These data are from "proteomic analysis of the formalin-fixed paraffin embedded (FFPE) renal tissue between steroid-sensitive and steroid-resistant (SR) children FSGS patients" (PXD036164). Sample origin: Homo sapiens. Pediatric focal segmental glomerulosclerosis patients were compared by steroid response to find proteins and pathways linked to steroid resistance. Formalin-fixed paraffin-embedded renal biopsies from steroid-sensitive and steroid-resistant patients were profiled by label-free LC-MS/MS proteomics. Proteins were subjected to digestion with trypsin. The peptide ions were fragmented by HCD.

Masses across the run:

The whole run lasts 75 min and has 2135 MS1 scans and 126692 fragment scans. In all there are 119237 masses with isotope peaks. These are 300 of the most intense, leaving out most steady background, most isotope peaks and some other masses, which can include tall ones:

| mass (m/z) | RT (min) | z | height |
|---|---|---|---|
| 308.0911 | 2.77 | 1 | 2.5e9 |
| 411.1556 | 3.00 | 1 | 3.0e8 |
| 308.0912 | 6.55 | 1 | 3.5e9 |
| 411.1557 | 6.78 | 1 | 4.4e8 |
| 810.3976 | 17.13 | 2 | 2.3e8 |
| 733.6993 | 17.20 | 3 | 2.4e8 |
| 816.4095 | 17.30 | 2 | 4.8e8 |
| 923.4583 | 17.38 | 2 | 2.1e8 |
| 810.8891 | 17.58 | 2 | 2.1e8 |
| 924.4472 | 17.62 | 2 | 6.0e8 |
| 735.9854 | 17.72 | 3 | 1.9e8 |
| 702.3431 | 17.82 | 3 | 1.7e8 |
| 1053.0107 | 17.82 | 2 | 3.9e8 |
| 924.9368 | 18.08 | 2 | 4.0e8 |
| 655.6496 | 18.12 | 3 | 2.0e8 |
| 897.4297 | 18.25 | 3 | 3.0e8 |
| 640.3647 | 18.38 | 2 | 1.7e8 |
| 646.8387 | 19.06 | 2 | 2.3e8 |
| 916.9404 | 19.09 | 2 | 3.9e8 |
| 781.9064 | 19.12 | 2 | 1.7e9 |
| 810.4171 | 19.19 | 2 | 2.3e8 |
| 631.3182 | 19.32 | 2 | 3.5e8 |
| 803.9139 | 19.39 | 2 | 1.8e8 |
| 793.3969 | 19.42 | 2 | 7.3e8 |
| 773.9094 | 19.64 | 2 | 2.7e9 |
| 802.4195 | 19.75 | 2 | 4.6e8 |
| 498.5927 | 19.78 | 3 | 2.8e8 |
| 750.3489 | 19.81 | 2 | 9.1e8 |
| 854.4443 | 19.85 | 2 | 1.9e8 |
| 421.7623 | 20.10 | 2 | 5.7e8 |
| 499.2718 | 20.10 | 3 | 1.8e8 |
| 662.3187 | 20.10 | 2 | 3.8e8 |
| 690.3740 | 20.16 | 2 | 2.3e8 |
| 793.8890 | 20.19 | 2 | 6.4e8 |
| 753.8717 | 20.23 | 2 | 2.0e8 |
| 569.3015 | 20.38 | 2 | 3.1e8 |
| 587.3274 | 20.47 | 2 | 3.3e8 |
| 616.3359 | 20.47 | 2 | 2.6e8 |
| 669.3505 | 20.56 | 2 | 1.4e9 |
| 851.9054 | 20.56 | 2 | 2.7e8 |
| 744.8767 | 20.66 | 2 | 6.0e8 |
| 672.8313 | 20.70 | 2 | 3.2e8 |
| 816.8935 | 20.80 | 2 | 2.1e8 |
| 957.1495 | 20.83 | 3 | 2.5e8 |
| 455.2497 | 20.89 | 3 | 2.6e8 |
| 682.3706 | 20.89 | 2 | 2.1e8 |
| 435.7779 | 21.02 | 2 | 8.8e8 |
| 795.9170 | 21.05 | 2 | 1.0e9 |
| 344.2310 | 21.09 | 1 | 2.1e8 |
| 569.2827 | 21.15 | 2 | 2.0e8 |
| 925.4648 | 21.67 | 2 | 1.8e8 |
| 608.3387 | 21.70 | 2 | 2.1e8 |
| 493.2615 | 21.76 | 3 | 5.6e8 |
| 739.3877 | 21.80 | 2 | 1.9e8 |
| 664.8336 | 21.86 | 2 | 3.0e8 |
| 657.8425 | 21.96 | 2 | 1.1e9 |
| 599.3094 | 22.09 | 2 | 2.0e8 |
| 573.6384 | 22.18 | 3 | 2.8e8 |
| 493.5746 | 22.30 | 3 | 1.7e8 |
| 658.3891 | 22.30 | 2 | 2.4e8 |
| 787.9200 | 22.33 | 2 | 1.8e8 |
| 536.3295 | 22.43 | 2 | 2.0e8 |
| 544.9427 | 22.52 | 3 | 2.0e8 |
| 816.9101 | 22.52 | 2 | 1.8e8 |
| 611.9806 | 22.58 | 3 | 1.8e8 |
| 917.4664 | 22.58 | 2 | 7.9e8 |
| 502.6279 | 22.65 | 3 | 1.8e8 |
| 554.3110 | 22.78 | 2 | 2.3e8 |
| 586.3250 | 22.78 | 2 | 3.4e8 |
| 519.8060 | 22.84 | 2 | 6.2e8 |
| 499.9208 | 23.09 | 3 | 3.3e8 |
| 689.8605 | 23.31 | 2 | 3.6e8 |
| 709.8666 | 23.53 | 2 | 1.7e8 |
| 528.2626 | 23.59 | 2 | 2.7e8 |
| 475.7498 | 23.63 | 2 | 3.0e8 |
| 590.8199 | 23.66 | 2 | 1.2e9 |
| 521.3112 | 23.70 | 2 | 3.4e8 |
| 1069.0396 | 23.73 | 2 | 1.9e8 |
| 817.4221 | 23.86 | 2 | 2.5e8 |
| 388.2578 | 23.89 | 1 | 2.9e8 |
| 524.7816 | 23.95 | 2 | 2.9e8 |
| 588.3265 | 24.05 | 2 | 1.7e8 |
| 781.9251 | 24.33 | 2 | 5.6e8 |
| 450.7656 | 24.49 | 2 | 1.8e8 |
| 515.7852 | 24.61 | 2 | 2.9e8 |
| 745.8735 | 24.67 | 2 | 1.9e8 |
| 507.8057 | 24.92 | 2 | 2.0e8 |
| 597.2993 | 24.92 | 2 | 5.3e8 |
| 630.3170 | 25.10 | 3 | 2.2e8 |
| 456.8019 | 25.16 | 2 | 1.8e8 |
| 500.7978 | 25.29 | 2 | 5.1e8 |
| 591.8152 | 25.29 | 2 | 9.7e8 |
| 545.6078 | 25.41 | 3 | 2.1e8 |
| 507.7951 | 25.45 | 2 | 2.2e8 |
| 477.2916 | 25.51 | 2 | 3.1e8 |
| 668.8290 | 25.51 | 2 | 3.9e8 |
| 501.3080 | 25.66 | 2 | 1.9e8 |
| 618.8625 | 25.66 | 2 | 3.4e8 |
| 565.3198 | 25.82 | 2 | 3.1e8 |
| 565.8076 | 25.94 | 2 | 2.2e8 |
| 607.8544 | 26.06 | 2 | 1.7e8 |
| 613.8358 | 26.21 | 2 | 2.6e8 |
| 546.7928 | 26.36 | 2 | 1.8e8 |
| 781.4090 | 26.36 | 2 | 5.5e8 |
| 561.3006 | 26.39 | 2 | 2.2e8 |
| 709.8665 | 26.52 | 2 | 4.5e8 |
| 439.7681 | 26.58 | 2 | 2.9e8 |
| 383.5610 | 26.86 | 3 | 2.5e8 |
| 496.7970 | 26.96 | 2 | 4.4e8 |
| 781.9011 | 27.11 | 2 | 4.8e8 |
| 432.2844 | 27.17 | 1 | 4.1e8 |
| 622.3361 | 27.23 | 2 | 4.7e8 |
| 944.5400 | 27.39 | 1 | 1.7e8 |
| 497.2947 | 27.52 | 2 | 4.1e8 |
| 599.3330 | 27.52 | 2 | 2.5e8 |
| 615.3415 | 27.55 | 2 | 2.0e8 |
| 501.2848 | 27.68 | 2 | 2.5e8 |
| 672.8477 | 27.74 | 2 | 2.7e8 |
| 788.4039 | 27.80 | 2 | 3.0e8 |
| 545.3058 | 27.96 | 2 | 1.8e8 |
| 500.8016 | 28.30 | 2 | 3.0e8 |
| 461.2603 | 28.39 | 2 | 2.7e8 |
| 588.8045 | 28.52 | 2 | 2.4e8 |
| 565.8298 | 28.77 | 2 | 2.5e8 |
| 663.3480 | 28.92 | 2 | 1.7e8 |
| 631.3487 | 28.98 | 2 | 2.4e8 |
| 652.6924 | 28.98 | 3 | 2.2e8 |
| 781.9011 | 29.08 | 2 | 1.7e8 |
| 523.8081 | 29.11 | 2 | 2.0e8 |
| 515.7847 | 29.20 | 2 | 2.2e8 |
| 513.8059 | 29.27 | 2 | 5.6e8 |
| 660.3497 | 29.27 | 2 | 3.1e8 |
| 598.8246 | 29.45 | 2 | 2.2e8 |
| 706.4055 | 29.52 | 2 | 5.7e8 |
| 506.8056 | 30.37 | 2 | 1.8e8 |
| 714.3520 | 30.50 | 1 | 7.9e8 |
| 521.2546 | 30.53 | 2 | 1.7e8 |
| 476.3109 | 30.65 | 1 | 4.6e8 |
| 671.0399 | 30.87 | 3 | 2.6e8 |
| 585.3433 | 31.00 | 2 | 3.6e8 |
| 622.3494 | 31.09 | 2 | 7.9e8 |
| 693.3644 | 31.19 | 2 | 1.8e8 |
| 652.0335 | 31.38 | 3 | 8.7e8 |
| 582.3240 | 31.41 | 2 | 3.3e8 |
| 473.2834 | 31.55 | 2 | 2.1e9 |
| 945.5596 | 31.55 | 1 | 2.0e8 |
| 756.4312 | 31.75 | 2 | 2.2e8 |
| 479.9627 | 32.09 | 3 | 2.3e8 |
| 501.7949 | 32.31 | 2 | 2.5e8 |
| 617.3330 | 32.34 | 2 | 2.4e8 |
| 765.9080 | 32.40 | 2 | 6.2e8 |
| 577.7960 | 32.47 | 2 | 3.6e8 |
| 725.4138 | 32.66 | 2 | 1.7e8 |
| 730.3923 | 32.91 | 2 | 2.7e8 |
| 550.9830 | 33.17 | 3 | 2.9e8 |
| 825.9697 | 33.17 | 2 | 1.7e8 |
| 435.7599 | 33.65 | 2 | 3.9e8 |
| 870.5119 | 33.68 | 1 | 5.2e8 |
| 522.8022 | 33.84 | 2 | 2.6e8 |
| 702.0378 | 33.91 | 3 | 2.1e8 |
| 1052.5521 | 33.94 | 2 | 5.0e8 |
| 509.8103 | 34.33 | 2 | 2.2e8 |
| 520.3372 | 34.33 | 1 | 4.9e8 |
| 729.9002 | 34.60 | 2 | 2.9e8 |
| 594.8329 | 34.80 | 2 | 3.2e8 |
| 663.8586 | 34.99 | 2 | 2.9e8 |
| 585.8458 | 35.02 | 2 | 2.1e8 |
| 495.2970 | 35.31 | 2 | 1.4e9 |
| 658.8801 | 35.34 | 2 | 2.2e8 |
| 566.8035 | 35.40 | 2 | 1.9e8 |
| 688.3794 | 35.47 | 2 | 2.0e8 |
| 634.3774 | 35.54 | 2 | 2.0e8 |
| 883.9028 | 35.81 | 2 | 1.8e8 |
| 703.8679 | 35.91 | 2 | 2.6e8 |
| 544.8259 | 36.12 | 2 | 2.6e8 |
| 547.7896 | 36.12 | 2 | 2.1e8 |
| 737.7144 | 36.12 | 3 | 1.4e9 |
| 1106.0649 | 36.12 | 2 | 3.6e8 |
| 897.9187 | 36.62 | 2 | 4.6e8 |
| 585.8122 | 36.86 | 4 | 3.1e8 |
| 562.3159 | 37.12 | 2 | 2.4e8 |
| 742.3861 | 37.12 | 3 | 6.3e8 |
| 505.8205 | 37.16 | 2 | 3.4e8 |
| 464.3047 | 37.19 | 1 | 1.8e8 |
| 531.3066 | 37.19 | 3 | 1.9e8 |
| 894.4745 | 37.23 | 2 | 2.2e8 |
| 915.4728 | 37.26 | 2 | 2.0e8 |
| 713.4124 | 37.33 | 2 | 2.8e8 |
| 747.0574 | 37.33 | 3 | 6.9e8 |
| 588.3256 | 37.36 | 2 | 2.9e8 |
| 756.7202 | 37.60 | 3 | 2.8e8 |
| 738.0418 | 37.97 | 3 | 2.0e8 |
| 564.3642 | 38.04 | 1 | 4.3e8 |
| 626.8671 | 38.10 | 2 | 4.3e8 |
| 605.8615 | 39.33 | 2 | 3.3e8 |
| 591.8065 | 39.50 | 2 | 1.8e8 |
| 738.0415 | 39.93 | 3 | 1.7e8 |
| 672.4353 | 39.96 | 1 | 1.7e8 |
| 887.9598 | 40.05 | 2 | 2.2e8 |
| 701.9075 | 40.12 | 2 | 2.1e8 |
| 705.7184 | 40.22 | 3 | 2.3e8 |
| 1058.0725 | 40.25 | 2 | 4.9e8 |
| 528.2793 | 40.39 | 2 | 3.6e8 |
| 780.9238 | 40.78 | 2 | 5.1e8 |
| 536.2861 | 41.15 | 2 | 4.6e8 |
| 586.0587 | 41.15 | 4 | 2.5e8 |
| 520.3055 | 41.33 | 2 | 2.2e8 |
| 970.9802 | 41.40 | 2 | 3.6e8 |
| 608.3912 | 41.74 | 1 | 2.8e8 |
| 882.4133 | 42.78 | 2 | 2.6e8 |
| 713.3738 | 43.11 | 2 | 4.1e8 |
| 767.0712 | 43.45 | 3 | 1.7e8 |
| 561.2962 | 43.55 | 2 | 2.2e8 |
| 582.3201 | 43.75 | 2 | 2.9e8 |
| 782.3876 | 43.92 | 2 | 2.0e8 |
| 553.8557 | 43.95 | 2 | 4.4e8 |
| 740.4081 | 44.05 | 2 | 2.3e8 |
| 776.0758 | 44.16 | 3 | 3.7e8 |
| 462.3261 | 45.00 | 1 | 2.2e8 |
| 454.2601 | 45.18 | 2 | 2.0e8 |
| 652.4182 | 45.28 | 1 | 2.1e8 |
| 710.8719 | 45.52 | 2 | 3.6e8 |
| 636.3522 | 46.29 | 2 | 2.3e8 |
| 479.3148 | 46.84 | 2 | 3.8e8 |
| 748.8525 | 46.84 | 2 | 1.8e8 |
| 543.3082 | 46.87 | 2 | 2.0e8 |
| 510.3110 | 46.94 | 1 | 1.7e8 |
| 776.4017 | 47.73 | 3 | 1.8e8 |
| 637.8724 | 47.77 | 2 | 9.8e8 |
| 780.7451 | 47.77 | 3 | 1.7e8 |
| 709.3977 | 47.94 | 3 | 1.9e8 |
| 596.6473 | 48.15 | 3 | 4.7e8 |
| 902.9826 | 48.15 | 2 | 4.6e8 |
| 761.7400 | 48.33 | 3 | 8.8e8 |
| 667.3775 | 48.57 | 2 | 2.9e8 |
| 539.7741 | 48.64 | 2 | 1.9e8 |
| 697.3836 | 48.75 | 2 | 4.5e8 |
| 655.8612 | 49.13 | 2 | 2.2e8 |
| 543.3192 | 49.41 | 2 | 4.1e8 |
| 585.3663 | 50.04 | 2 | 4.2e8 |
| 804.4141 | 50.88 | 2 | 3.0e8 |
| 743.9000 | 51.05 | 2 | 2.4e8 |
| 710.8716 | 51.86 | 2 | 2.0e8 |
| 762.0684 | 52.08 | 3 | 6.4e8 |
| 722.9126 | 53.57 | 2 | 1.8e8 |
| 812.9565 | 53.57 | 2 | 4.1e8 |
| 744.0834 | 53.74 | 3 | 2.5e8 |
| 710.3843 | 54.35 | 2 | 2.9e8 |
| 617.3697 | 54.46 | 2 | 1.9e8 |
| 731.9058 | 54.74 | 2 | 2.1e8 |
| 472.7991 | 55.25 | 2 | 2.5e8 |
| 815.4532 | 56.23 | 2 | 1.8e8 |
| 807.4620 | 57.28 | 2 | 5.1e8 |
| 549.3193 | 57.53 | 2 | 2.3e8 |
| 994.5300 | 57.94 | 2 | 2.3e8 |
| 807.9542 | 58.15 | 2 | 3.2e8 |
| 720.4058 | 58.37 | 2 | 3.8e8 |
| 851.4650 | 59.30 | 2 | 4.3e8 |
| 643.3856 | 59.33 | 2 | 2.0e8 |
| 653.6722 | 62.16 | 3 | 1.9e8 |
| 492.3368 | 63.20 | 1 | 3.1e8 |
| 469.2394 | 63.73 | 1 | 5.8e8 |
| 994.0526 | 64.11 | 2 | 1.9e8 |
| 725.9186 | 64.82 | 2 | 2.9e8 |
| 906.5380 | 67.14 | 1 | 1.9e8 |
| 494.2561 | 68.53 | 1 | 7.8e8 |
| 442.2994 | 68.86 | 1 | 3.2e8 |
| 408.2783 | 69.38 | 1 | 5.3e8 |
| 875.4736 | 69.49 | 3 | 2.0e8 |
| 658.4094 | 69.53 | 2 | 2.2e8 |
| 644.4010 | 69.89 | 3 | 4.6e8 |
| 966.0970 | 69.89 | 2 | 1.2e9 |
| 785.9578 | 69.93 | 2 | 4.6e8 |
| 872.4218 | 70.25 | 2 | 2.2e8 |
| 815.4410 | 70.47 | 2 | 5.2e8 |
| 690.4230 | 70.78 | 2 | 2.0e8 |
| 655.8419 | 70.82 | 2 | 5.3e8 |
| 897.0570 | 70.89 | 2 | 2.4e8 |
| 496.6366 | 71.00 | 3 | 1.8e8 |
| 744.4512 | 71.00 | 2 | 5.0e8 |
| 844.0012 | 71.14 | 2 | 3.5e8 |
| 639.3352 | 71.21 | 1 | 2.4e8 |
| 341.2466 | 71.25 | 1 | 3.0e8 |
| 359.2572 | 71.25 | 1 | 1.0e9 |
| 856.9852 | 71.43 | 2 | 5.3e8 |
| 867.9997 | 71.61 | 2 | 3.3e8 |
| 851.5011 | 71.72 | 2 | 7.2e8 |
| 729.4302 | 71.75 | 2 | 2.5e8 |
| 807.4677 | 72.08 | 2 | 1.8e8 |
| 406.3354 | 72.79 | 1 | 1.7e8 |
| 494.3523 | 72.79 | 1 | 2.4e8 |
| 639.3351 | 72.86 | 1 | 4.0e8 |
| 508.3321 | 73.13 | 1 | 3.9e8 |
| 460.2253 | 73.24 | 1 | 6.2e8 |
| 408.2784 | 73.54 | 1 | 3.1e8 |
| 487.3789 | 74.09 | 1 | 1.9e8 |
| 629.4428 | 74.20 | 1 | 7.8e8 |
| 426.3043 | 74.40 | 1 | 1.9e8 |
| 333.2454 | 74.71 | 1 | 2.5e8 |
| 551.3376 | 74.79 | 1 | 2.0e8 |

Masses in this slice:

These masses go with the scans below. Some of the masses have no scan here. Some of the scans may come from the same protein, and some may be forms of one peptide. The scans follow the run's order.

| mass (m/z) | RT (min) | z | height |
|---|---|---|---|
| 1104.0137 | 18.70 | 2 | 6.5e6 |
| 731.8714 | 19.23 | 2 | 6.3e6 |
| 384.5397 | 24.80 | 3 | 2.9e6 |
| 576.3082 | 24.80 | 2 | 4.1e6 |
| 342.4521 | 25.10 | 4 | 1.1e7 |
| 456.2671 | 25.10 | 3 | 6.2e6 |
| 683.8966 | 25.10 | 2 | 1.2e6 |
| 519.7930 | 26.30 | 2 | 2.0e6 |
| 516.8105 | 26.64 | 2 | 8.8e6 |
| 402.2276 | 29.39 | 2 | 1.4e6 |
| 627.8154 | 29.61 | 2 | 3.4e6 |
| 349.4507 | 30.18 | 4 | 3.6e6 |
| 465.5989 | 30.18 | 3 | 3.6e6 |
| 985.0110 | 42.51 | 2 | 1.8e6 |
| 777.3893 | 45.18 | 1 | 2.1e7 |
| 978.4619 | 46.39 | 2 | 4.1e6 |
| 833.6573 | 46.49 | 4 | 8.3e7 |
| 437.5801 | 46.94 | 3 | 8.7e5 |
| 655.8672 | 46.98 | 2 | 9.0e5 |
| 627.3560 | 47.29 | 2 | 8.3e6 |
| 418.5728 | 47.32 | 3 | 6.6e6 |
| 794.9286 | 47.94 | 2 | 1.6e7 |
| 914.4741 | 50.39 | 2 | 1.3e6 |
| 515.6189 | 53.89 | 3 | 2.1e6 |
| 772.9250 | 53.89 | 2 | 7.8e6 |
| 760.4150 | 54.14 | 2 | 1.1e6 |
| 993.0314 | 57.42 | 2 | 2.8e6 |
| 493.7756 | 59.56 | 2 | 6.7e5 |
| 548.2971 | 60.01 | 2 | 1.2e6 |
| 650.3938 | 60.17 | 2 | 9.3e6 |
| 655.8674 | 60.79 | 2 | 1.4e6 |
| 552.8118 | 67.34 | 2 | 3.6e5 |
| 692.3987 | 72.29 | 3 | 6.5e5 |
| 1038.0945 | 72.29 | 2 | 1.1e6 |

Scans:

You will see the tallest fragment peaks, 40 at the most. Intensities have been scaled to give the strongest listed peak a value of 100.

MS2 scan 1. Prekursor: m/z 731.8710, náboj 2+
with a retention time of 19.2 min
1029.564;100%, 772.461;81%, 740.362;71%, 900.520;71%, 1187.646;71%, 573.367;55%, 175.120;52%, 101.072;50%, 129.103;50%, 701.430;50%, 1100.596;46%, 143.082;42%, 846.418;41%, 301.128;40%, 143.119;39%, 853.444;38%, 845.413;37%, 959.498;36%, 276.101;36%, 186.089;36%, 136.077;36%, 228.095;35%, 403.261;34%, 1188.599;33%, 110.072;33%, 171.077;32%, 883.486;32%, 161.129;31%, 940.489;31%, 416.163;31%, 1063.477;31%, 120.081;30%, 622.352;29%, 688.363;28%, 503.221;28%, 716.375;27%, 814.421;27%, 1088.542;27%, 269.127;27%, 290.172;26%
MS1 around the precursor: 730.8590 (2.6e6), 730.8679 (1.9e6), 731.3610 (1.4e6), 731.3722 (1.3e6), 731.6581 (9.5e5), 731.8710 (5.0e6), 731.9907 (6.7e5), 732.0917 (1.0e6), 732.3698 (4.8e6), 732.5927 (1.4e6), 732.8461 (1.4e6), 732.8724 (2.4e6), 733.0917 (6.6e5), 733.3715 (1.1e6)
Candidate peptides:
1. AGM(ox)SAEQAQGLLEK(me) 80%
2. AGM(ox)SAEQAQGLLE(me)K 10%
Same sequence; the site is what is uncertain.
Explained peaks for the first candidate:
101.072,a2
143.119,y1-H2O
161.129,y1
186.089,int QG
276.101,b3
290.172,y2
403.261,y3
416.163,b5-H2O
573.367,y5
701.430,y6
772.461,y7
883.486,y8-NH3
900.520,y8
1029.564,y9
1100.596,y10
1187.646,y11

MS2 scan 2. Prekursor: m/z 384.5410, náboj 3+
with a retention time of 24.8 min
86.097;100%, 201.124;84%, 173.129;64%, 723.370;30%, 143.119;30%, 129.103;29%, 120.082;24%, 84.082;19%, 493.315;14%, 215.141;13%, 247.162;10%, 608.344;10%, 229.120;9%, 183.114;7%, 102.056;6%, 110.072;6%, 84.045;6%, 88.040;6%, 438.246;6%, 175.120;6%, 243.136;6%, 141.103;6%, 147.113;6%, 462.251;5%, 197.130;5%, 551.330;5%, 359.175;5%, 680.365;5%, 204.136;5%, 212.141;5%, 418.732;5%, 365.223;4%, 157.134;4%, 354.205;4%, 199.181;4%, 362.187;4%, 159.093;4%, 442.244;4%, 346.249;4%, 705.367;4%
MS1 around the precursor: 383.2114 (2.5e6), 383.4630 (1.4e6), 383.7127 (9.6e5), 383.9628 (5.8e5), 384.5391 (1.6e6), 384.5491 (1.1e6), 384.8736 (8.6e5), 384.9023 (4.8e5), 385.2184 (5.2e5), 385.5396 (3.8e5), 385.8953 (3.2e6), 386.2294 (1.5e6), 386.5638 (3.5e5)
Candidate peptides:
1. DLSLDDFK(me)GK 90%
Explained peaks:
84.082,immonium K-NH3
86.097,immonium L/I
88.040,a1
120.082,immonium F
129.103,y1-H2O
147.113,y1
201.124,a2
204.136,y2
229.120,b2
247.162,y4²⁺
346.249,y3
362.187,y6²⁺
418.732,y7²⁺
462.251,y8²⁺
493.315,y4
608.344,y5
705.367,y6-H2O
723.370,y6

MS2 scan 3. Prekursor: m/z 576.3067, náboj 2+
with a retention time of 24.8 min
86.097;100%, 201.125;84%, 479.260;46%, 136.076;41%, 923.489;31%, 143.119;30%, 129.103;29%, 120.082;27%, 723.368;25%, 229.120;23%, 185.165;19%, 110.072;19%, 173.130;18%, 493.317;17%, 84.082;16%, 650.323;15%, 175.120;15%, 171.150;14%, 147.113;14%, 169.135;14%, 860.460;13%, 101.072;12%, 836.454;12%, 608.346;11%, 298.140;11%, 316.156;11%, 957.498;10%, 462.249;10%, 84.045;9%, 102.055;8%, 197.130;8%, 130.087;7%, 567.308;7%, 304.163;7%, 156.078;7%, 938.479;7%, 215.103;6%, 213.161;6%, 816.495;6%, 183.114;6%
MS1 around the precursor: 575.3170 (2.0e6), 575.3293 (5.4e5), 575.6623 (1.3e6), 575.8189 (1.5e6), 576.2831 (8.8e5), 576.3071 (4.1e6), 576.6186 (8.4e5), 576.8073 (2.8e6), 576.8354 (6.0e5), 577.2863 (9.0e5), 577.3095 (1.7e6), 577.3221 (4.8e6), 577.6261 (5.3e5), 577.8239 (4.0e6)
Same neutral mass as scan 2, in a different charge state and at about the same time. The peaks in common include scan 2's b2, y1, y4, y5, y6 and y8²⁺.
Candidate peptides:
1. DLSLDDFK(me)GK 85%
2. none of these 15%
Explained peaks:
84.082,immonium K-NH3
86.097,immonium L/I
120.082,immonium F
129.103,y1-H2O
130.087,y1-NH3
147.113,y1
201.125,a2
229.120,b2
298.140,b3-H2O
316.156,b3
462.249,y8²⁺
493.317,y4
567.308,p-H2O²⁺
608.346,y5
723.368,y6
836.454,y7
923.489,y8

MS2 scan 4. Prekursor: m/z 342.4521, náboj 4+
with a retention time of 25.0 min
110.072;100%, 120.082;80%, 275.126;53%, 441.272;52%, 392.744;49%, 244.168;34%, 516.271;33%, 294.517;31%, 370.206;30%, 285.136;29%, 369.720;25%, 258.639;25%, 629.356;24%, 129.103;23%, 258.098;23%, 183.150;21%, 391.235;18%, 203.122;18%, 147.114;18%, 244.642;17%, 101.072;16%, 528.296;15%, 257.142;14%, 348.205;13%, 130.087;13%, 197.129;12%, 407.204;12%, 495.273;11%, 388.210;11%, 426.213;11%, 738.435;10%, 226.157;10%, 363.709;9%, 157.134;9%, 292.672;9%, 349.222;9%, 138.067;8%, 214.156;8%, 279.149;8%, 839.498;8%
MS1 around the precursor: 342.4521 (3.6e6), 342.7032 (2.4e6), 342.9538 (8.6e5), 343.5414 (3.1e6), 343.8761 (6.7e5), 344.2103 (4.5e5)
Candidate peptides:
1. HHLQIPIHFPK 99%
Explained peaks:
101.072,immonium Q
110.072,immonium H
120.082,immonium F
129.103,y1-H2O
130.087,y1-NH3
138.067,b2²⁺
147.114,y1
226.157,y2-H2O
244.168,y2
257.142,int HF-CO
258.639,b4²⁺
275.126,b2
285.136,int HF
348.205,int PIH
363.709,b6²⁺
369.720,y6²⁺
388.210,b3
391.235,y3
495.273,int PIHF
516.271,b4
528.296,y4
629.356,b5
738.435,y6
839.498,b7

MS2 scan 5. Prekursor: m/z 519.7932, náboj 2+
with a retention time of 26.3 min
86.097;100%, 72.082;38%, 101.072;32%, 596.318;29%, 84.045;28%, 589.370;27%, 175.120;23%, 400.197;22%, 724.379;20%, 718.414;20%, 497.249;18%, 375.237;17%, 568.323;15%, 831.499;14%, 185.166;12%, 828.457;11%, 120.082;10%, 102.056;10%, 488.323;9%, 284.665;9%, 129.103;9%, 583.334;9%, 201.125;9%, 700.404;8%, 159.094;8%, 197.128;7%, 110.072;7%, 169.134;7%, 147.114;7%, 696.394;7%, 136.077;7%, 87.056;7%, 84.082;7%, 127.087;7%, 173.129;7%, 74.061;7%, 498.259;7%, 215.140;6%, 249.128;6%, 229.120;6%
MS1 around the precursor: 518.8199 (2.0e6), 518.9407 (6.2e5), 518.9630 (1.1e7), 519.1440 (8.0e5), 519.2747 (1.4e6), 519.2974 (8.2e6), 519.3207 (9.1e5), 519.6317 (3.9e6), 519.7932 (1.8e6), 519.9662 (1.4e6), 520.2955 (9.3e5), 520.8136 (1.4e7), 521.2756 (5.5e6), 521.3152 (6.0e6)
Candidate peptides: not identified

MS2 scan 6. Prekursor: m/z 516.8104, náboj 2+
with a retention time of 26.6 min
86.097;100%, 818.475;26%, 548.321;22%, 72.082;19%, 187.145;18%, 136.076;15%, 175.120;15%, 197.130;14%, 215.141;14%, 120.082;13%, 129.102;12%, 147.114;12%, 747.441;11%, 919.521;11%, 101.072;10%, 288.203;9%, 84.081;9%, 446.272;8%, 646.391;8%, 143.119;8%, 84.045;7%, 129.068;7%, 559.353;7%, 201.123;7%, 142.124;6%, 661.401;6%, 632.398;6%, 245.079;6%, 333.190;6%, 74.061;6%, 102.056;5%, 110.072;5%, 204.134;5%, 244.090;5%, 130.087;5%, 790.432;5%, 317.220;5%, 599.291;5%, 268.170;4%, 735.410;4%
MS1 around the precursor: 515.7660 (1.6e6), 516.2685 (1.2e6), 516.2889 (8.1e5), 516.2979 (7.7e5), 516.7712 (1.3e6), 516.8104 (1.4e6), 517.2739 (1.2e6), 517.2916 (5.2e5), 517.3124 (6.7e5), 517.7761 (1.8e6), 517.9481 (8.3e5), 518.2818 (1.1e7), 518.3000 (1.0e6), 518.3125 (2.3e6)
Candidate peptides:
1. ITATSLLGTR 99%
Explained peaks:
74.061,immonium T
86.097,immonium L/I
175.120,y1
187.145,a2
197.130,b2-H2O
201.123,int SL
215.141,b2
268.170,b3-H2O
333.190,y3
446.272,y4
559.353,y5
646.391,y6
747.441,y7
818.475,y8
919.521,y9

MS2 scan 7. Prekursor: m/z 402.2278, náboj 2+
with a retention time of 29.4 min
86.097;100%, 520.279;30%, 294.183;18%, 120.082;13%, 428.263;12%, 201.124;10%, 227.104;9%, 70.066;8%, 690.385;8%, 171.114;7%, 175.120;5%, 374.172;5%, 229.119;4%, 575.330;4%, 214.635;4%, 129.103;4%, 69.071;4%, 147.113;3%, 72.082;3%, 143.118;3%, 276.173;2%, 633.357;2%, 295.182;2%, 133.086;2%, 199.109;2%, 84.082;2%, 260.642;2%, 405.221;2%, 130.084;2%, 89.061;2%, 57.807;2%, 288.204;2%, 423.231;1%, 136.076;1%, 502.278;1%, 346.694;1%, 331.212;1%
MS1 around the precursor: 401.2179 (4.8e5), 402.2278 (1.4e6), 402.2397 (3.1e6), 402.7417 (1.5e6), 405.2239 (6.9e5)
Candidate peptides:
1. DLFPVGR 95%
Explained peaks:
70.066,immonium P
72.082,immonium V
86.097,immonium L/I
120.082,immonium F
175.120,y1
201.124,a2
214.635,y4²⁺
229.119,b2
331.212,y3
428.263,y4
575.330,y5

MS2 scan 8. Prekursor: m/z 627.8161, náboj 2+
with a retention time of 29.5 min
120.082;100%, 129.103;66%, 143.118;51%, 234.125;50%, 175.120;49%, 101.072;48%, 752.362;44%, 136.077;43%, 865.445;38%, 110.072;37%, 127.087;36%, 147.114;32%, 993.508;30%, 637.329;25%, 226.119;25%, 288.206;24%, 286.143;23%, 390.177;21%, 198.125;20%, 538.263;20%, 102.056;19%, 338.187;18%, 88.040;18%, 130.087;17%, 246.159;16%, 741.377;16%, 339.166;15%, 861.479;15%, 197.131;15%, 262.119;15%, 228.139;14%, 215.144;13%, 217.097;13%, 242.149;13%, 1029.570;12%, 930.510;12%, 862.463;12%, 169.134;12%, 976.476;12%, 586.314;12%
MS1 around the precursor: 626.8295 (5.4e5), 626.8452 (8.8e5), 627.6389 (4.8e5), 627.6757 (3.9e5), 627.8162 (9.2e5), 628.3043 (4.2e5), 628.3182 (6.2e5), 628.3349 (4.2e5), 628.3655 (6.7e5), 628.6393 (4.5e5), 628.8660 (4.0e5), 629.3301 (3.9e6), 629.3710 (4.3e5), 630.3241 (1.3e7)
Candidate peptides:
1. NFQIDVYEAR 99%
Explained peaks:
88.040,immonium D
101.072,immonium Q
102.056,immonium E
120.082,immonium F
136.077,immonium Y
175.120,y1
234.125,a2
242.149,int QI
246.159,y2
262.119,b2
390.177,b3
538.263,y4
637.329,y5
752.362,y6
865.445,y7
976.476,y8-NH3
993.508,y8

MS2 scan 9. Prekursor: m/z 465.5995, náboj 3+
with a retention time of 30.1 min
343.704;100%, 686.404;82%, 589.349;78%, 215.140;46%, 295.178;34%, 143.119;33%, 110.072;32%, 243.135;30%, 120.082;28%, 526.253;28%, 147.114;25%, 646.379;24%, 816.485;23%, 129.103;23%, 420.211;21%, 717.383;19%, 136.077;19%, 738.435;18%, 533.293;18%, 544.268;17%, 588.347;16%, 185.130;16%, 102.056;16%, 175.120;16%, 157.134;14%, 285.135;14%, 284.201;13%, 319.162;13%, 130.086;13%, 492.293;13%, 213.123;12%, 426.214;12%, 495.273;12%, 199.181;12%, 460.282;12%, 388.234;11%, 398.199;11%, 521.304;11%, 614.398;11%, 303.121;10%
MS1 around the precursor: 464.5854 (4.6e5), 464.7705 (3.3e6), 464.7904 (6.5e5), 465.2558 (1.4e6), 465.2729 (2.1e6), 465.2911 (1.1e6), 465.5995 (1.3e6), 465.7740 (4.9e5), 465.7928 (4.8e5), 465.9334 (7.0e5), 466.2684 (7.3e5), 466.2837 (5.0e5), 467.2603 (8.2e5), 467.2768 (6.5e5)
Candidate peptides:
1. (fo)-HHLQIPIHFPK 25%
2. none of these 75%
Explained peaks:
110.072,immonium H
120.082,immonium F
129.103,y1-H2O
130.086,y1-NH3
147.114,y1
303.121,b2
398.199,b3-H2O
526.253,b4-H2O
544.268,b4
738.435,y6

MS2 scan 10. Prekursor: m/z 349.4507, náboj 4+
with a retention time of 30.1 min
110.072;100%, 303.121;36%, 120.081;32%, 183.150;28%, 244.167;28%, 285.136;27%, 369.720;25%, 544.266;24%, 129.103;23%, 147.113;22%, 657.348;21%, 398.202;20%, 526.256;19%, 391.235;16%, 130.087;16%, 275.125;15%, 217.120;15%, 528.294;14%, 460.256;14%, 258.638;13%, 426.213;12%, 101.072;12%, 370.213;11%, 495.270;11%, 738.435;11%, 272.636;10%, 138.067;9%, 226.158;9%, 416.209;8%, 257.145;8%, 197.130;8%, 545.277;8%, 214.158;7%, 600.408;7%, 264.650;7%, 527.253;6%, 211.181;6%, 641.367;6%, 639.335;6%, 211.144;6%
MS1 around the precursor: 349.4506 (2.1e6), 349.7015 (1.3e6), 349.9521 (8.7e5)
Against scan 4, this peptide measures about 27.99 Da heavier. The peaks in common include scan 4's y1, y2, y3, y4, y6 and y6²⁺. Moved by the same mass, divided by the ion's charge: scan 4's b2 to 303.121, b3 to 416.209, b4 to 544.266, b4²⁺ to 272.636, b5 to 657.348.
Candidate peptides:
1. (fo)-HHLQIPIHFPK 80%
2. none of these 20%
Explained peaks:
101.072,immonium Q
110.072,immonium H
120.081,immonium F
129.103,y1-H2O
130.087,y1-NH3
138.067,a1
147.113,y1
183.150,int IP-CO
211.144,int IP
226.158,y2-H2O
244.167,y2
264.650,y4²⁺
272.636,b4²⁺
275.125,a2
285.136,int HF
303.121,b2
369.720,y6²⁺
391.235,y3
416.209,b3
495.270,int PIHF
526.256,b4-H2O
528.294,y4
544.266,b4
639.335,b5-H2O
657.348,b5
738.435,y6

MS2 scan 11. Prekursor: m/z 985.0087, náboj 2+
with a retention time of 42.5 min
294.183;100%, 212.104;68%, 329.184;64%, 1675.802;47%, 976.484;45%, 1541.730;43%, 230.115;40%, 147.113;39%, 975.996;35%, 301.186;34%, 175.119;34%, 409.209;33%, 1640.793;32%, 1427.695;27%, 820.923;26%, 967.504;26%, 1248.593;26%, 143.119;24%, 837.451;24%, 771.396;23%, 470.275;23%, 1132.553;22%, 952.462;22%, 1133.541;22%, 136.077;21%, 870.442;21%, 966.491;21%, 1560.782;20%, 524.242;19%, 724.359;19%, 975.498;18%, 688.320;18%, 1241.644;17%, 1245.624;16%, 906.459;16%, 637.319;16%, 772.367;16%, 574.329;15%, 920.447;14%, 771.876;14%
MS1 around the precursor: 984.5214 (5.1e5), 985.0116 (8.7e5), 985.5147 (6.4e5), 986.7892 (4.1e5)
Candidate peptides:
1. GTAVVNGEFK(me)DLSLDDFK 80%
2. GTAVVNGEFKD(me)LSLDDFK 5%
3. none of these 15%
Same sequence; the site is what is uncertain.
Explained peaks for the first candidate:
147.113,y1
212.104,b3-H2O
230.115,b3
294.183,y2
301.186,a4
329.184,b4
409.209,y3
524.242,y4
637.319,y5
724.359,y6
820.923,y14²⁺
837.451,y7
870.442,y15²⁺
952.462,y8
975.996,p-H2O²⁺
976.484,p-NH3²⁺
1132.553,b11
1241.644,y10
1245.624,b12
1427.695,y12
1541.730,y13
1560.782,b15
1640.793,y14
1675.802,b16

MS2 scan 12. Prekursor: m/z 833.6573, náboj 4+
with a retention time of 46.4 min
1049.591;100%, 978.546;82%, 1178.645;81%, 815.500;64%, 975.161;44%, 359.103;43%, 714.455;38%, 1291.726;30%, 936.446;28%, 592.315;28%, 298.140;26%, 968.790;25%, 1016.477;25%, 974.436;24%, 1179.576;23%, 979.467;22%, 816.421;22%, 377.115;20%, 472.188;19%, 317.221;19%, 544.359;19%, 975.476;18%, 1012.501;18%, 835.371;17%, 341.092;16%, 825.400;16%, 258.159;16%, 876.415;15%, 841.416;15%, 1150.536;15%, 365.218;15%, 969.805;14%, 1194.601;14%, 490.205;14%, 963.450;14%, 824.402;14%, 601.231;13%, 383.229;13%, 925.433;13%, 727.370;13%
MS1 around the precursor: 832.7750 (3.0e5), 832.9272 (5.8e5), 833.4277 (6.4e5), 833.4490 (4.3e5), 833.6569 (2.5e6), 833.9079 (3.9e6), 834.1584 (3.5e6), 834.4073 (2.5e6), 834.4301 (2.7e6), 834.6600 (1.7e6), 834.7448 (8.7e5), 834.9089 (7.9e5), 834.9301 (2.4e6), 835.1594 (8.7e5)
Candidate peptides: not identified

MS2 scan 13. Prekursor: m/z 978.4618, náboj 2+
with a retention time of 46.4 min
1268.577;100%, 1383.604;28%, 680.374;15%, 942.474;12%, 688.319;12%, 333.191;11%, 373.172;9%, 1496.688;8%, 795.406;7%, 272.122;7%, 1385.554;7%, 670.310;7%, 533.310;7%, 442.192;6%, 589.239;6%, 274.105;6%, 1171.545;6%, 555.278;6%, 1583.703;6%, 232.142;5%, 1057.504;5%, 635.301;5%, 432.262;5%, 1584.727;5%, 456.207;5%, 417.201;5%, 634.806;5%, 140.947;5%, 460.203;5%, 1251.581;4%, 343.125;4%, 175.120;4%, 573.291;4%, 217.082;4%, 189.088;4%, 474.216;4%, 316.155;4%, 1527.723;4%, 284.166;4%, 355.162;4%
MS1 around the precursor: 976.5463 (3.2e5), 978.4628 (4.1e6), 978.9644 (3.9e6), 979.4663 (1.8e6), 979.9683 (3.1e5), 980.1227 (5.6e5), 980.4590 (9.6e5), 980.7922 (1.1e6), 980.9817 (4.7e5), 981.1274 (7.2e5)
Candidate peptides:
1. VGDTSLDPNDFDFTVTGR 99%
Explained peaks:
175.120,y1
189.088,int TS
217.082,int DT
232.142,y2
272.122,b3
274.105,int GDT
316.155,int SLD
333.191,y3
355.162,b4-H2O
373.172,b4
417.201,int DTSL
432.262,y4
442.192,b5-H2O
460.203,b5
533.310,y5
555.278,b6-H2O
573.291,b6
634.806,y11²⁺
670.310,b7-H2O
680.374,y6
688.319,b7
795.406,y7
942.474,y8
1057.504,y9
1171.545,y10
1251.581,y11-NH3
1268.577,y11
1383.604,y12
1496.688,y13

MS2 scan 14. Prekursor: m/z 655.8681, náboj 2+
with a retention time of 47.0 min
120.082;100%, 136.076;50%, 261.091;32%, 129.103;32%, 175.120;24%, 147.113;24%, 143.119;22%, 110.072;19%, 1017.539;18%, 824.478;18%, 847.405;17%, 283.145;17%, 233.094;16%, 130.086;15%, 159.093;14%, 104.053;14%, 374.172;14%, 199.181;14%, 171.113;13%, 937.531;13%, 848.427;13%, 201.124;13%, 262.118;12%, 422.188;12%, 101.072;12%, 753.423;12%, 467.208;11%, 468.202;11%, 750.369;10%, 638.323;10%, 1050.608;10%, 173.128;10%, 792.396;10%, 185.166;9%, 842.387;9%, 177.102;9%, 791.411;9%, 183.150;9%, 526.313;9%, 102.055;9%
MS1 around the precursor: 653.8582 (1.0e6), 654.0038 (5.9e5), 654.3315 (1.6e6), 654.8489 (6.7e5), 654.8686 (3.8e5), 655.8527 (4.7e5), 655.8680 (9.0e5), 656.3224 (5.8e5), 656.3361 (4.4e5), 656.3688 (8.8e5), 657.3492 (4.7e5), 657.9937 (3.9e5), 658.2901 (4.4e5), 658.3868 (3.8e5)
Candidate peptides:
1. MELLAH(cam)LLGEK 50%
2. MELLAHLLGE(cam)K 20%
3. none of these 30%
Same sequence; the site is what is uncertain.
Explained peaks for the first candidate:
102.055,immonium E
104.053,immonium M
110.072,immonium H
129.103,y1-H2O
130.086,y1-NH3
147.113,y1
233.094,a2
261.091,b2
374.172,b3
753.423,y6
824.478,y7
937.531,y8
1017.539,b9-H2O

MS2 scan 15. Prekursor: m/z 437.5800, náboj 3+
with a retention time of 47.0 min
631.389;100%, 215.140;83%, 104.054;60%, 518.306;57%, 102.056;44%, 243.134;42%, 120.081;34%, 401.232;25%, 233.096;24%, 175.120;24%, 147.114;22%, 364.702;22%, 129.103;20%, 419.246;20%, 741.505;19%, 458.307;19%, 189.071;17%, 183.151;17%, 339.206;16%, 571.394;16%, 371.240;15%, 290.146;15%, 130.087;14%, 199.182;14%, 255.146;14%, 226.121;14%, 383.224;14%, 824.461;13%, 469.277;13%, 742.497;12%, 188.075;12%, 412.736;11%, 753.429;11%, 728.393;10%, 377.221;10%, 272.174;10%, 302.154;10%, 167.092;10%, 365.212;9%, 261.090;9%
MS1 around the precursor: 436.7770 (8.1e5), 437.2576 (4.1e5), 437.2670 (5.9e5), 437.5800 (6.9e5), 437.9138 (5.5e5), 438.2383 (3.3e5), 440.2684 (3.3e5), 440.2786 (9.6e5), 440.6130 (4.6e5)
Candidate peptides:
1. MELLAH(cam)LLGEK 70%
2. none of these 30%
Explained peaks:
102.056,immonium E
104.054,immonium M
129.103,y1-H2O
130.087,y1-NH3
147.114,y1
167.092,y3²⁺
233.096,a2
261.090,b2
377.221,y6²⁺
412.736,y7²⁺
469.277,y8²⁺
753.429,y6
824.461,y7

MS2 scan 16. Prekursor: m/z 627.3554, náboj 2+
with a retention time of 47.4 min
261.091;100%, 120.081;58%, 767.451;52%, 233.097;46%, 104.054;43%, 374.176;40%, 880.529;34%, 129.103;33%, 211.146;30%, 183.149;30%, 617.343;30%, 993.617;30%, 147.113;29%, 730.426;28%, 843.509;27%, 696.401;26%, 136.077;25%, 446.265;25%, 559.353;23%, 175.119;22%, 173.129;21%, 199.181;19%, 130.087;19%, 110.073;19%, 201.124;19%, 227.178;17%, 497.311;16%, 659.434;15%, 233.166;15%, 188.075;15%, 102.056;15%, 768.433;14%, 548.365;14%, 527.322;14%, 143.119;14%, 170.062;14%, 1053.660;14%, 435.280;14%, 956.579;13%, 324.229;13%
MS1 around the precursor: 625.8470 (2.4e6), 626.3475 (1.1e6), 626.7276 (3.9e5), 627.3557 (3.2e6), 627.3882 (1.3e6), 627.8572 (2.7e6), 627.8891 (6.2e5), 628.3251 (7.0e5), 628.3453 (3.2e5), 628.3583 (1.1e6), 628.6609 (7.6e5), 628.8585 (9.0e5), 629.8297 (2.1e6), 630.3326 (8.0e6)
Candidate peptides:
1. MELLAHLLGEK 99%
Explained peaks:
102.056,immonium E
104.054,immonium M
110.073,immonium H
129.103,y1-H2O
130.087,y1-NH3
147.113,y1
199.181,int LL-CO
227.178,int LL
233.097,a2
261.091,b2
374.176,b3
446.265,y4
497.311,y9²⁺
559.353,y5
696.401,y6
767.451,y7
880.529,y8
993.617,y9

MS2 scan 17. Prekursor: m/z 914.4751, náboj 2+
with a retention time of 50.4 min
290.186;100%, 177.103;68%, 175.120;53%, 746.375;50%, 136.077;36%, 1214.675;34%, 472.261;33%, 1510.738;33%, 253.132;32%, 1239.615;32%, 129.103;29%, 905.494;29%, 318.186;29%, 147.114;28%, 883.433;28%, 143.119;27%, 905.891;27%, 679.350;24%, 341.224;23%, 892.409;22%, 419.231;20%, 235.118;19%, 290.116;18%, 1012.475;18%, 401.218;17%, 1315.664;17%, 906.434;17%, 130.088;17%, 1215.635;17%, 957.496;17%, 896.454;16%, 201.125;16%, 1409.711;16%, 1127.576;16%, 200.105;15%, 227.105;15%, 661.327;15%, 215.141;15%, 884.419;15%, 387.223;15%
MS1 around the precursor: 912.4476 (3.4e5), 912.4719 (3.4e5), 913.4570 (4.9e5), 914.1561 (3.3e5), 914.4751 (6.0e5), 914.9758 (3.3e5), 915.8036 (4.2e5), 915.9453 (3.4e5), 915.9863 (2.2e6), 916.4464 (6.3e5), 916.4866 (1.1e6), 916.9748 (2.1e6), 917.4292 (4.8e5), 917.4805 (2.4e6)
Candidate peptides:
1. (cam)-FLTAVNLEHPEMLEK 65%
2. none of these 35%
Explained peaks:
129.103,y1-H2O
130.088,y1-NH3
147.114,y1
177.103,a1
215.141,int LT
227.105,int PE
235.118,int HP
290.186,a2
318.186,b2
401.218,b3-H2O
419.231,b3
472.261,b4-H2O
661.327,y11-NH3²⁺
746.375,y6
883.433,y7
1012.475,y8
1239.615,y10
1409.711,y12
1510.738,y13

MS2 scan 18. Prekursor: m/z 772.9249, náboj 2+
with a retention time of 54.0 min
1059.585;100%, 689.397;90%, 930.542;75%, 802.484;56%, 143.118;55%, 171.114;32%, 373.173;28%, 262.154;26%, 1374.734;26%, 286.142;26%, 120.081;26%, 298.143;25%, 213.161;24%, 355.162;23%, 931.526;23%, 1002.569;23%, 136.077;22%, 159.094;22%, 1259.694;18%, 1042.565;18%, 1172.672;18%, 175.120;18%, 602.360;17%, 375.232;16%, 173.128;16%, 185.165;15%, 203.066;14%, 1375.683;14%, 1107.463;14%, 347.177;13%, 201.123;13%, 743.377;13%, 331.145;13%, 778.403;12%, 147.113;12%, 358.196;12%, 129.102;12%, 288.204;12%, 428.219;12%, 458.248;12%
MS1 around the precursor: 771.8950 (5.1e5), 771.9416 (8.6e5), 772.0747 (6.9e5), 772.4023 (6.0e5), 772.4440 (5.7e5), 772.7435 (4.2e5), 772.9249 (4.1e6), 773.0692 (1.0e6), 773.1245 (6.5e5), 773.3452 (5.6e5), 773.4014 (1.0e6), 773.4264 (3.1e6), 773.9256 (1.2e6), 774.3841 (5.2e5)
Candidate peptides:
1. AVDSLEQISNLISR 99%
Explained peaks:
143.118,a2
171.114,b2
173.128,int SL-CO
175.120,y1
201.123,int SL
203.066,int DS
262.154,y2
286.142,b3
355.162,b4-H2O
373.173,b4
375.232,y3
602.360,y5
689.397,y6
802.484,y7
930.542,y8
1042.565,y9-NH3
1059.585,y9
1172.672,y10
1259.694,y11
1374.734,y12

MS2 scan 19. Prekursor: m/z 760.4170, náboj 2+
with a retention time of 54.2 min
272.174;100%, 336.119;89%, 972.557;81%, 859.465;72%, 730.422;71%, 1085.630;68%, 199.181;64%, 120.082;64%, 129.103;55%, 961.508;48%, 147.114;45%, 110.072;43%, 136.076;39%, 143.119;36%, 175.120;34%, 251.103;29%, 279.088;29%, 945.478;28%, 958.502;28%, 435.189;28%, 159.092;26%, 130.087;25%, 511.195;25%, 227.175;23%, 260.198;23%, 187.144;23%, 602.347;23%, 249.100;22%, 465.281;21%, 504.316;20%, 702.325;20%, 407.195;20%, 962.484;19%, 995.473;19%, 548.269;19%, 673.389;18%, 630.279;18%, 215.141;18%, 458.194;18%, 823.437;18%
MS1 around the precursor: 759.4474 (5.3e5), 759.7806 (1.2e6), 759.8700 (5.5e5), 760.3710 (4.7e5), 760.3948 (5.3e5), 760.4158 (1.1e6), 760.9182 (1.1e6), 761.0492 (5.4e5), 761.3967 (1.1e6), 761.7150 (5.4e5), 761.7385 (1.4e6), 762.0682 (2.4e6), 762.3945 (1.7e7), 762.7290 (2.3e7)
Candidate peptides: unknown

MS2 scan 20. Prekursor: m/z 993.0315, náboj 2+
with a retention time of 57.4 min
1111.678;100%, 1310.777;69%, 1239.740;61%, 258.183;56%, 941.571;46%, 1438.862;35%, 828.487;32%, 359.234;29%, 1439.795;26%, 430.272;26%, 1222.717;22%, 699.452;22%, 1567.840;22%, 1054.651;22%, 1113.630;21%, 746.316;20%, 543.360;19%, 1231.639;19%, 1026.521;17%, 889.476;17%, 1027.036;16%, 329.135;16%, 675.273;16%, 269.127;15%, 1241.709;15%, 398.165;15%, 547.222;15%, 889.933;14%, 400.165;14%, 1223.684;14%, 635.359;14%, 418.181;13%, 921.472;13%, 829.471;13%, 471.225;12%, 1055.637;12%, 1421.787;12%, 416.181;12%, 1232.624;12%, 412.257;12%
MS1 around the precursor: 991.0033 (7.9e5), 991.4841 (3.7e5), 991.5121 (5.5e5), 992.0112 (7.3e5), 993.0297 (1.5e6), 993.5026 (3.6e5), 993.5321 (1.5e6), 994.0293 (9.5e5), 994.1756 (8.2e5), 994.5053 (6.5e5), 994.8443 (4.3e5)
Candidate peptides:
1. AGMSAEQAQGLLEK(ac)IATPK 60%
2. AGMSAEQAQGLLEKIATPK(ac) 25%
Same sequence; the site is what is uncertain.
Explained peaks for the first candidate:
329.135,b4-H2O
400.165,b5-H2O
412.257,int QGLL
416.181,int SAEQ
418.181,b5
547.222,b6
675.273,b7
699.452,y6
746.316,b8
828.487,y7
941.571,y8
1054.651,y9
1111.678,y10
1222.717,y11-NH3
1239.740,y11
1310.777,y12
1421.787,y13-NH3

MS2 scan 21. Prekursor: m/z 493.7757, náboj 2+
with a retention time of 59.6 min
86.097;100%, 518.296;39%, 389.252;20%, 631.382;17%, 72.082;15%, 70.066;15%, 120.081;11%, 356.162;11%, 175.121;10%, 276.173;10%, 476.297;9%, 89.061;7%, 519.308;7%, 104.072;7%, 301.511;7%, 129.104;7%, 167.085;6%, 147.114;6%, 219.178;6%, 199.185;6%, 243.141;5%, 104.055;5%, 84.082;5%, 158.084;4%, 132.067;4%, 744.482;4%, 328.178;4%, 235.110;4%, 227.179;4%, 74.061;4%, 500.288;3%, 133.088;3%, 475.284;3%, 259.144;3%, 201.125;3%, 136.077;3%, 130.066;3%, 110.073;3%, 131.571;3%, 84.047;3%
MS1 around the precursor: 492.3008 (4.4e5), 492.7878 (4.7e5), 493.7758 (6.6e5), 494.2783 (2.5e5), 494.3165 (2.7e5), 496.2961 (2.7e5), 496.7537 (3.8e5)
Candidate peptides:
1. (pyro)-QMLLELTR 95%
Explained peaks:
74.061,immonium T
86.097,immonium L/I
104.055,immonium M
175.121,y1
227.179,int LL
259.144,y2-NH3
356.162,b3
389.252,y3
500.288,y4-H2O
518.296,y4
631.382,y5

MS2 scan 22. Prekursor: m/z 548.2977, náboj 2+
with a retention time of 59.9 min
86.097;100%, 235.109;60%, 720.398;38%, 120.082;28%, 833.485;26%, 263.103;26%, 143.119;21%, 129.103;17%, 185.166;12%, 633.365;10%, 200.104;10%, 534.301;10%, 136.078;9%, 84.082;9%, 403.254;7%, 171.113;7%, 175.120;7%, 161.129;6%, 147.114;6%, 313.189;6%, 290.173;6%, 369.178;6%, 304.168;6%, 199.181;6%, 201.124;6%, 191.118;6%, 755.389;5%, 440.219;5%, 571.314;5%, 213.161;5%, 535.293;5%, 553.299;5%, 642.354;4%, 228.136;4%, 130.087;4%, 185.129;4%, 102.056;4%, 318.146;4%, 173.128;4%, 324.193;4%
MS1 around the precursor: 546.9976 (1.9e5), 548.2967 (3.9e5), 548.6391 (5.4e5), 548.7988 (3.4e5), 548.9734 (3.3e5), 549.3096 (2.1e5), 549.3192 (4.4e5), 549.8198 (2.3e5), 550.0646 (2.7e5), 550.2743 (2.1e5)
Candidate peptides:
1. DFLSVMLE(me)K 85%
2. none of these 15%
Explained peaks:
84.082,immonium K-NH3
86.097,immonium L/I
120.082,immonium F
129.103,y1-H2O
130.087,y1-NH3
147.114,y1
173.128,int LS-CO
201.124,int LS
235.109,a2
263.103,b2
290.173,y2
403.254,y3
534.301,y4
633.365,y5
720.398,y6
833.485,y7

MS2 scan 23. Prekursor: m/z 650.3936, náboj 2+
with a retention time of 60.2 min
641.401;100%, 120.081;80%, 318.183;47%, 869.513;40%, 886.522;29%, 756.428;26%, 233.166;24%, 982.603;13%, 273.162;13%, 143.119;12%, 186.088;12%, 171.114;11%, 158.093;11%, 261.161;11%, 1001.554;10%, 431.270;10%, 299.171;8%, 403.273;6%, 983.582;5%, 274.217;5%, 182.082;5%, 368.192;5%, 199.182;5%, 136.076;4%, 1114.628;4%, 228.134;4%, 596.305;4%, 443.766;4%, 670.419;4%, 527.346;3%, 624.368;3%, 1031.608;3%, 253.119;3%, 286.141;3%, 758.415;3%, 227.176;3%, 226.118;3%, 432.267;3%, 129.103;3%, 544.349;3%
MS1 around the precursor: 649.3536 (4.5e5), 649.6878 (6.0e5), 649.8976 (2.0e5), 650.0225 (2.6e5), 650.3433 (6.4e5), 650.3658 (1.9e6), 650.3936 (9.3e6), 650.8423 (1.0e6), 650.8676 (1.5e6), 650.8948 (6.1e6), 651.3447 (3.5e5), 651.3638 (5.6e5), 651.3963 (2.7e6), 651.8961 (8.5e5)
Candidate peptides: no peptide assigned

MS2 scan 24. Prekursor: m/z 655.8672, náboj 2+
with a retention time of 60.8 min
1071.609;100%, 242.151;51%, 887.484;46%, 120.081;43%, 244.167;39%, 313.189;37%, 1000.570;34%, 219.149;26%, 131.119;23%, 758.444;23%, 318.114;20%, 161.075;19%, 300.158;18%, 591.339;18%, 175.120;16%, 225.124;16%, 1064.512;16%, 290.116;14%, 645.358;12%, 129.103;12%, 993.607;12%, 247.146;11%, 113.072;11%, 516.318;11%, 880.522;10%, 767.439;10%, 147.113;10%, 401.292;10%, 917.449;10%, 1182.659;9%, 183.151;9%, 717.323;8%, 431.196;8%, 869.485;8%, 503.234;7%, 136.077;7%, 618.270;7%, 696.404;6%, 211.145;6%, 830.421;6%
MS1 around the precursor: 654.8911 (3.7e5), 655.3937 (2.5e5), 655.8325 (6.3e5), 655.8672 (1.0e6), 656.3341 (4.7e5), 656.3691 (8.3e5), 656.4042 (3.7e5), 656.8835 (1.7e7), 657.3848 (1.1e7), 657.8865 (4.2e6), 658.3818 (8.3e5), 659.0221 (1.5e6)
Candidate peptides:
1. (cam)-MELLAHLLGEK 20%
2. ME(cam)LLAHLLGEK 10%
3. M(cam)ELLAHLLGEK 10%
4. none of these 60%
Same sequence; the site is what is uncertain.
Explained peaks for the first candidate:
129.103,y1-H2O
147.113,y1
161.075,a1
290.116,a2
318.114,b2
431.196,b3
696.404,y6
767.439,y7
880.522,y8
993.607,y9

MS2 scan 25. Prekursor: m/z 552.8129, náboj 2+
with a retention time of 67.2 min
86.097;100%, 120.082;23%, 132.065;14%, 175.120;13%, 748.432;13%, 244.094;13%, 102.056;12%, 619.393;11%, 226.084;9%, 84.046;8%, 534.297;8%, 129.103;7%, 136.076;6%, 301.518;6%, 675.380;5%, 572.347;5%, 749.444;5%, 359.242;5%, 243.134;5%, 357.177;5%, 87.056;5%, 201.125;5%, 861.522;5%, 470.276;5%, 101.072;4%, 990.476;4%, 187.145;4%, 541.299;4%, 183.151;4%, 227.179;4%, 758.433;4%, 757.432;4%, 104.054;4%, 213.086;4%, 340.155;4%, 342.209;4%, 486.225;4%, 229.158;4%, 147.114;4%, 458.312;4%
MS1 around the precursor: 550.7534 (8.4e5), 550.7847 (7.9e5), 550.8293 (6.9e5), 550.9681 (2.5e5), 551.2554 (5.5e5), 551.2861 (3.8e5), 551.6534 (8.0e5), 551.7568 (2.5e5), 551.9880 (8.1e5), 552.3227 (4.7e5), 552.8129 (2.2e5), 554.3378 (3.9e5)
Candidate peptides:
1. (fo)-SQLEAIFLR 85%
2. none of these 15%
Explained peaks:
84.046,immonium E-H2O
86.097,immonium L/I
101.072,immonium Q
102.056,immonium E
120.082,immonium F
175.120,y1
226.084,b2-H2O
243.134,int LE
244.094,b2
340.155,b3-NH3
357.177,b3
486.225,b4
619.393,y5
748.432,y6
861.522,y7

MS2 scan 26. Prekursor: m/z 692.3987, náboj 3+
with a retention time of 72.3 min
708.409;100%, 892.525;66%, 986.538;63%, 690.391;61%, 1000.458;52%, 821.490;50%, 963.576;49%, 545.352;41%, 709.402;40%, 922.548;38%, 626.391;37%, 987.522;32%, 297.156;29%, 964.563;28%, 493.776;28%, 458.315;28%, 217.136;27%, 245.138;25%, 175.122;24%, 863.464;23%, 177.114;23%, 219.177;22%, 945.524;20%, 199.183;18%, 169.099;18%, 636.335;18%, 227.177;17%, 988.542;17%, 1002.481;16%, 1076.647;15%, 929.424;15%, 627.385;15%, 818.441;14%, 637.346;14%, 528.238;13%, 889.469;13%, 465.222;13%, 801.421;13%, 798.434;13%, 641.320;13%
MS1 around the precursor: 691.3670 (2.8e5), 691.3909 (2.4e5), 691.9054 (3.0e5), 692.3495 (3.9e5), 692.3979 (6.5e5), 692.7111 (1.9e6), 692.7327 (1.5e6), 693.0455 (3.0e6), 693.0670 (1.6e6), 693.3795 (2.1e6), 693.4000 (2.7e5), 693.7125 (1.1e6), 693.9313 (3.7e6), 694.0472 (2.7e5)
Candidate peptides:
1. LLVQDFFLLPAQPM(ox)ISVK 90%
Explained peaks:
199.183,a2
227.177,b2
297.156,int PAQ
493.776,y9²⁺
626.391,y6-CH4SO
690.391,y6
801.421,y7-NH3
818.441,y7
863.464,b7
889.469,y8
986.538,y9

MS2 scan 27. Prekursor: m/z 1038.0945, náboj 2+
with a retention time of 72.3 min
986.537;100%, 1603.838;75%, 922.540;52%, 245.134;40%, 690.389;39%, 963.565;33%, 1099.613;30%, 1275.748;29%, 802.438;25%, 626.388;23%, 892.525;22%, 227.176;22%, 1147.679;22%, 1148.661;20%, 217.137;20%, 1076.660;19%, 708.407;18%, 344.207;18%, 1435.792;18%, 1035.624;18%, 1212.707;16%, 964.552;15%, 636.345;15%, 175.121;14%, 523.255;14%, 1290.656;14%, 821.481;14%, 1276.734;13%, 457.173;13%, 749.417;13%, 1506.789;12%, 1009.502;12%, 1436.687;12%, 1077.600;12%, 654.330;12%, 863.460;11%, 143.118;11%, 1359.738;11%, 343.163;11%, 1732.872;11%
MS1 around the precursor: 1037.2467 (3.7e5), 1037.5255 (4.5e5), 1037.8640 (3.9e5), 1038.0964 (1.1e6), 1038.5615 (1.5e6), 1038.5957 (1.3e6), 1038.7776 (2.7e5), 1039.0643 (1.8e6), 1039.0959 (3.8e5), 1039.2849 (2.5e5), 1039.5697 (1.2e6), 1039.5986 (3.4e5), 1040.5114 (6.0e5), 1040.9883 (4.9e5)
The same neutral mass as scan 26, in a different charge state and at about the same time. Recurring here: scan 26's b2, y6 and y9.
Candidate peptides:
1. LLVQDFFLLPAQPM(ox)ISVK 90%
Explained peaks:
227.176,b2
343.163,int VQD
523.255,int DFFL
626.388,y6-CH4SO
654.330,int PAQPM(ox)I
690.389,y6
802.438,y14-H2O²⁺
922.540,y9-CH4SO
986.537,y9
1035.624,y10-CH4SO
1099.613,y10
1212.707,y11
Probable second peptide in the scan: MLVEPAC(cam)GAALAAIYSGLLR, charge 2, m/z 1038.56; its peaks: y1 175.121, b2 245.134, y6 708.407, y8 892.525, y9 963.565, y13 1275.748

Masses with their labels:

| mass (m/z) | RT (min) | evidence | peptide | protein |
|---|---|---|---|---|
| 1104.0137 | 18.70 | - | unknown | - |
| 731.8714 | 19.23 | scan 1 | AGM(ox)SAEQAQGLLEK(me) (site uncertain) | GSTK1 |
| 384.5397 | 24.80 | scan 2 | DLSLDDFK(me)GK | PRDX3 |
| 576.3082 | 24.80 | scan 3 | DLSLDDFK(me)GK | PRDX3 |
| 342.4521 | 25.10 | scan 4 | HHLQIPIHFPK | GSTK1 |
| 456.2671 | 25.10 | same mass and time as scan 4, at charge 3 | HHLQIPIHFPK | GSTK1 |
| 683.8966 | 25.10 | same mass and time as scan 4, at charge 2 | HHLQIPIHFPK | GSTK1 |
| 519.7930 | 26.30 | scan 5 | unknown | - |
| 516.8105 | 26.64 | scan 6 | ITATSLLGTR | BCL2L13 |
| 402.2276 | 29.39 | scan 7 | DLFPVGR | CRYZL1 |
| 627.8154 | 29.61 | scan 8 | NFQIDVYEAR | KMO |
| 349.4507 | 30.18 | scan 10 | (fo)-HHLQIPIHFPK (uncertain) | GSTK1, if the peptide is right |
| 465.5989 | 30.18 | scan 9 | (fo)-HHLQIPIHFPK (only a guess) | GSTK1, if the peptide is right |
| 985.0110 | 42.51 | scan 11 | GTAVVNGEFK(me)DLSLDDFK (site uncertain) | PRDX3 |
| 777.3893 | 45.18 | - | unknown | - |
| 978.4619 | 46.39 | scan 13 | VGDTSLDPNDFDFTVTGR | MECP2 (or a close relative) |
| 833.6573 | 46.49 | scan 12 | unknown | - |
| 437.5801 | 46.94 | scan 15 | MELLAH(cam)LLGEK (uncertain) | GSTK1, if the peptide is right |
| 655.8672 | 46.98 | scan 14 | MELLAH(cam)LLGEK (only a guess) | GSTK1, if the peptide is right |
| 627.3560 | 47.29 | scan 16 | MELLAHLLGEK | GSTK1 |
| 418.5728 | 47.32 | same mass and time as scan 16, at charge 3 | MELLAHLLGEK | GSTK1 |
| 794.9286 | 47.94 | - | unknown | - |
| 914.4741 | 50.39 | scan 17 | (cam)-FLTAVNLEHPEMLEK (uncertain) | GSTK1, if the peptide is right |
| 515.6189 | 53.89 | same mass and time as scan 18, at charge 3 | AVDSLEQISNLISR | KMO |
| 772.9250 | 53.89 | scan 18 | AVDSLEQISNLISR | KMO |
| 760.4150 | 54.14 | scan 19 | unknown | - |
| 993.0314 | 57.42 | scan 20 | AGMSAEQAQGLLEK(ac)IATPK (site uncertain) | GSTK1 |
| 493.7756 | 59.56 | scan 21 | (pyro)-QMLLELTR | BCL2L13 |
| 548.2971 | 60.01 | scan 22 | DFLSVMLE(me)K | GSTK1 |
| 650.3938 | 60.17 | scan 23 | unknown | - |
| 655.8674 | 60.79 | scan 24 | (cam)-MELLAHLLGEK (only a guess) | GSTK1, if the peptide is right |
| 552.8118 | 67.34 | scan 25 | (fo)-SQLEAIFLR | PLD3 |
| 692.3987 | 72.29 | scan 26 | LLVQDFFLLPAQPM(ox)ISVK | KMO |
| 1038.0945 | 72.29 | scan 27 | LLVQDFFLLPAQPM(ox)ISVK | KMO |

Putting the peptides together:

- Scans 1, 4, 16, 20 and 22: 5 peptides of Glutathione S-transferase kappa 1 (GSTK1, Q9Y2Q3). These scans cover residues 75-94, 145-163 and 203-213 of its 226 residues. Scans 9, 10, 14, 15, 17 and 24 may belong here too.
- Scans 2, 3 and 11: 2 peptides of Thioredoxin-dependent peroxide reductase, mitochondrial (PRDX3, P30048). These scans cover residues 74-93 of its 256 residues.
- Scans 6 and 21: 2 peptides of Bcl-2-like protein 13 (BCL2L13, Q9BXK5). These scans cover residues 162-169 and 349-358 of its 485 residues.
- Scans 8, 18, 26 and 27: 3 peptides of Kynurenine 3-monooxygenase (KMO, O15229). These scans cover residues 31-40, 272-289 and 473-486 of its 486 residues.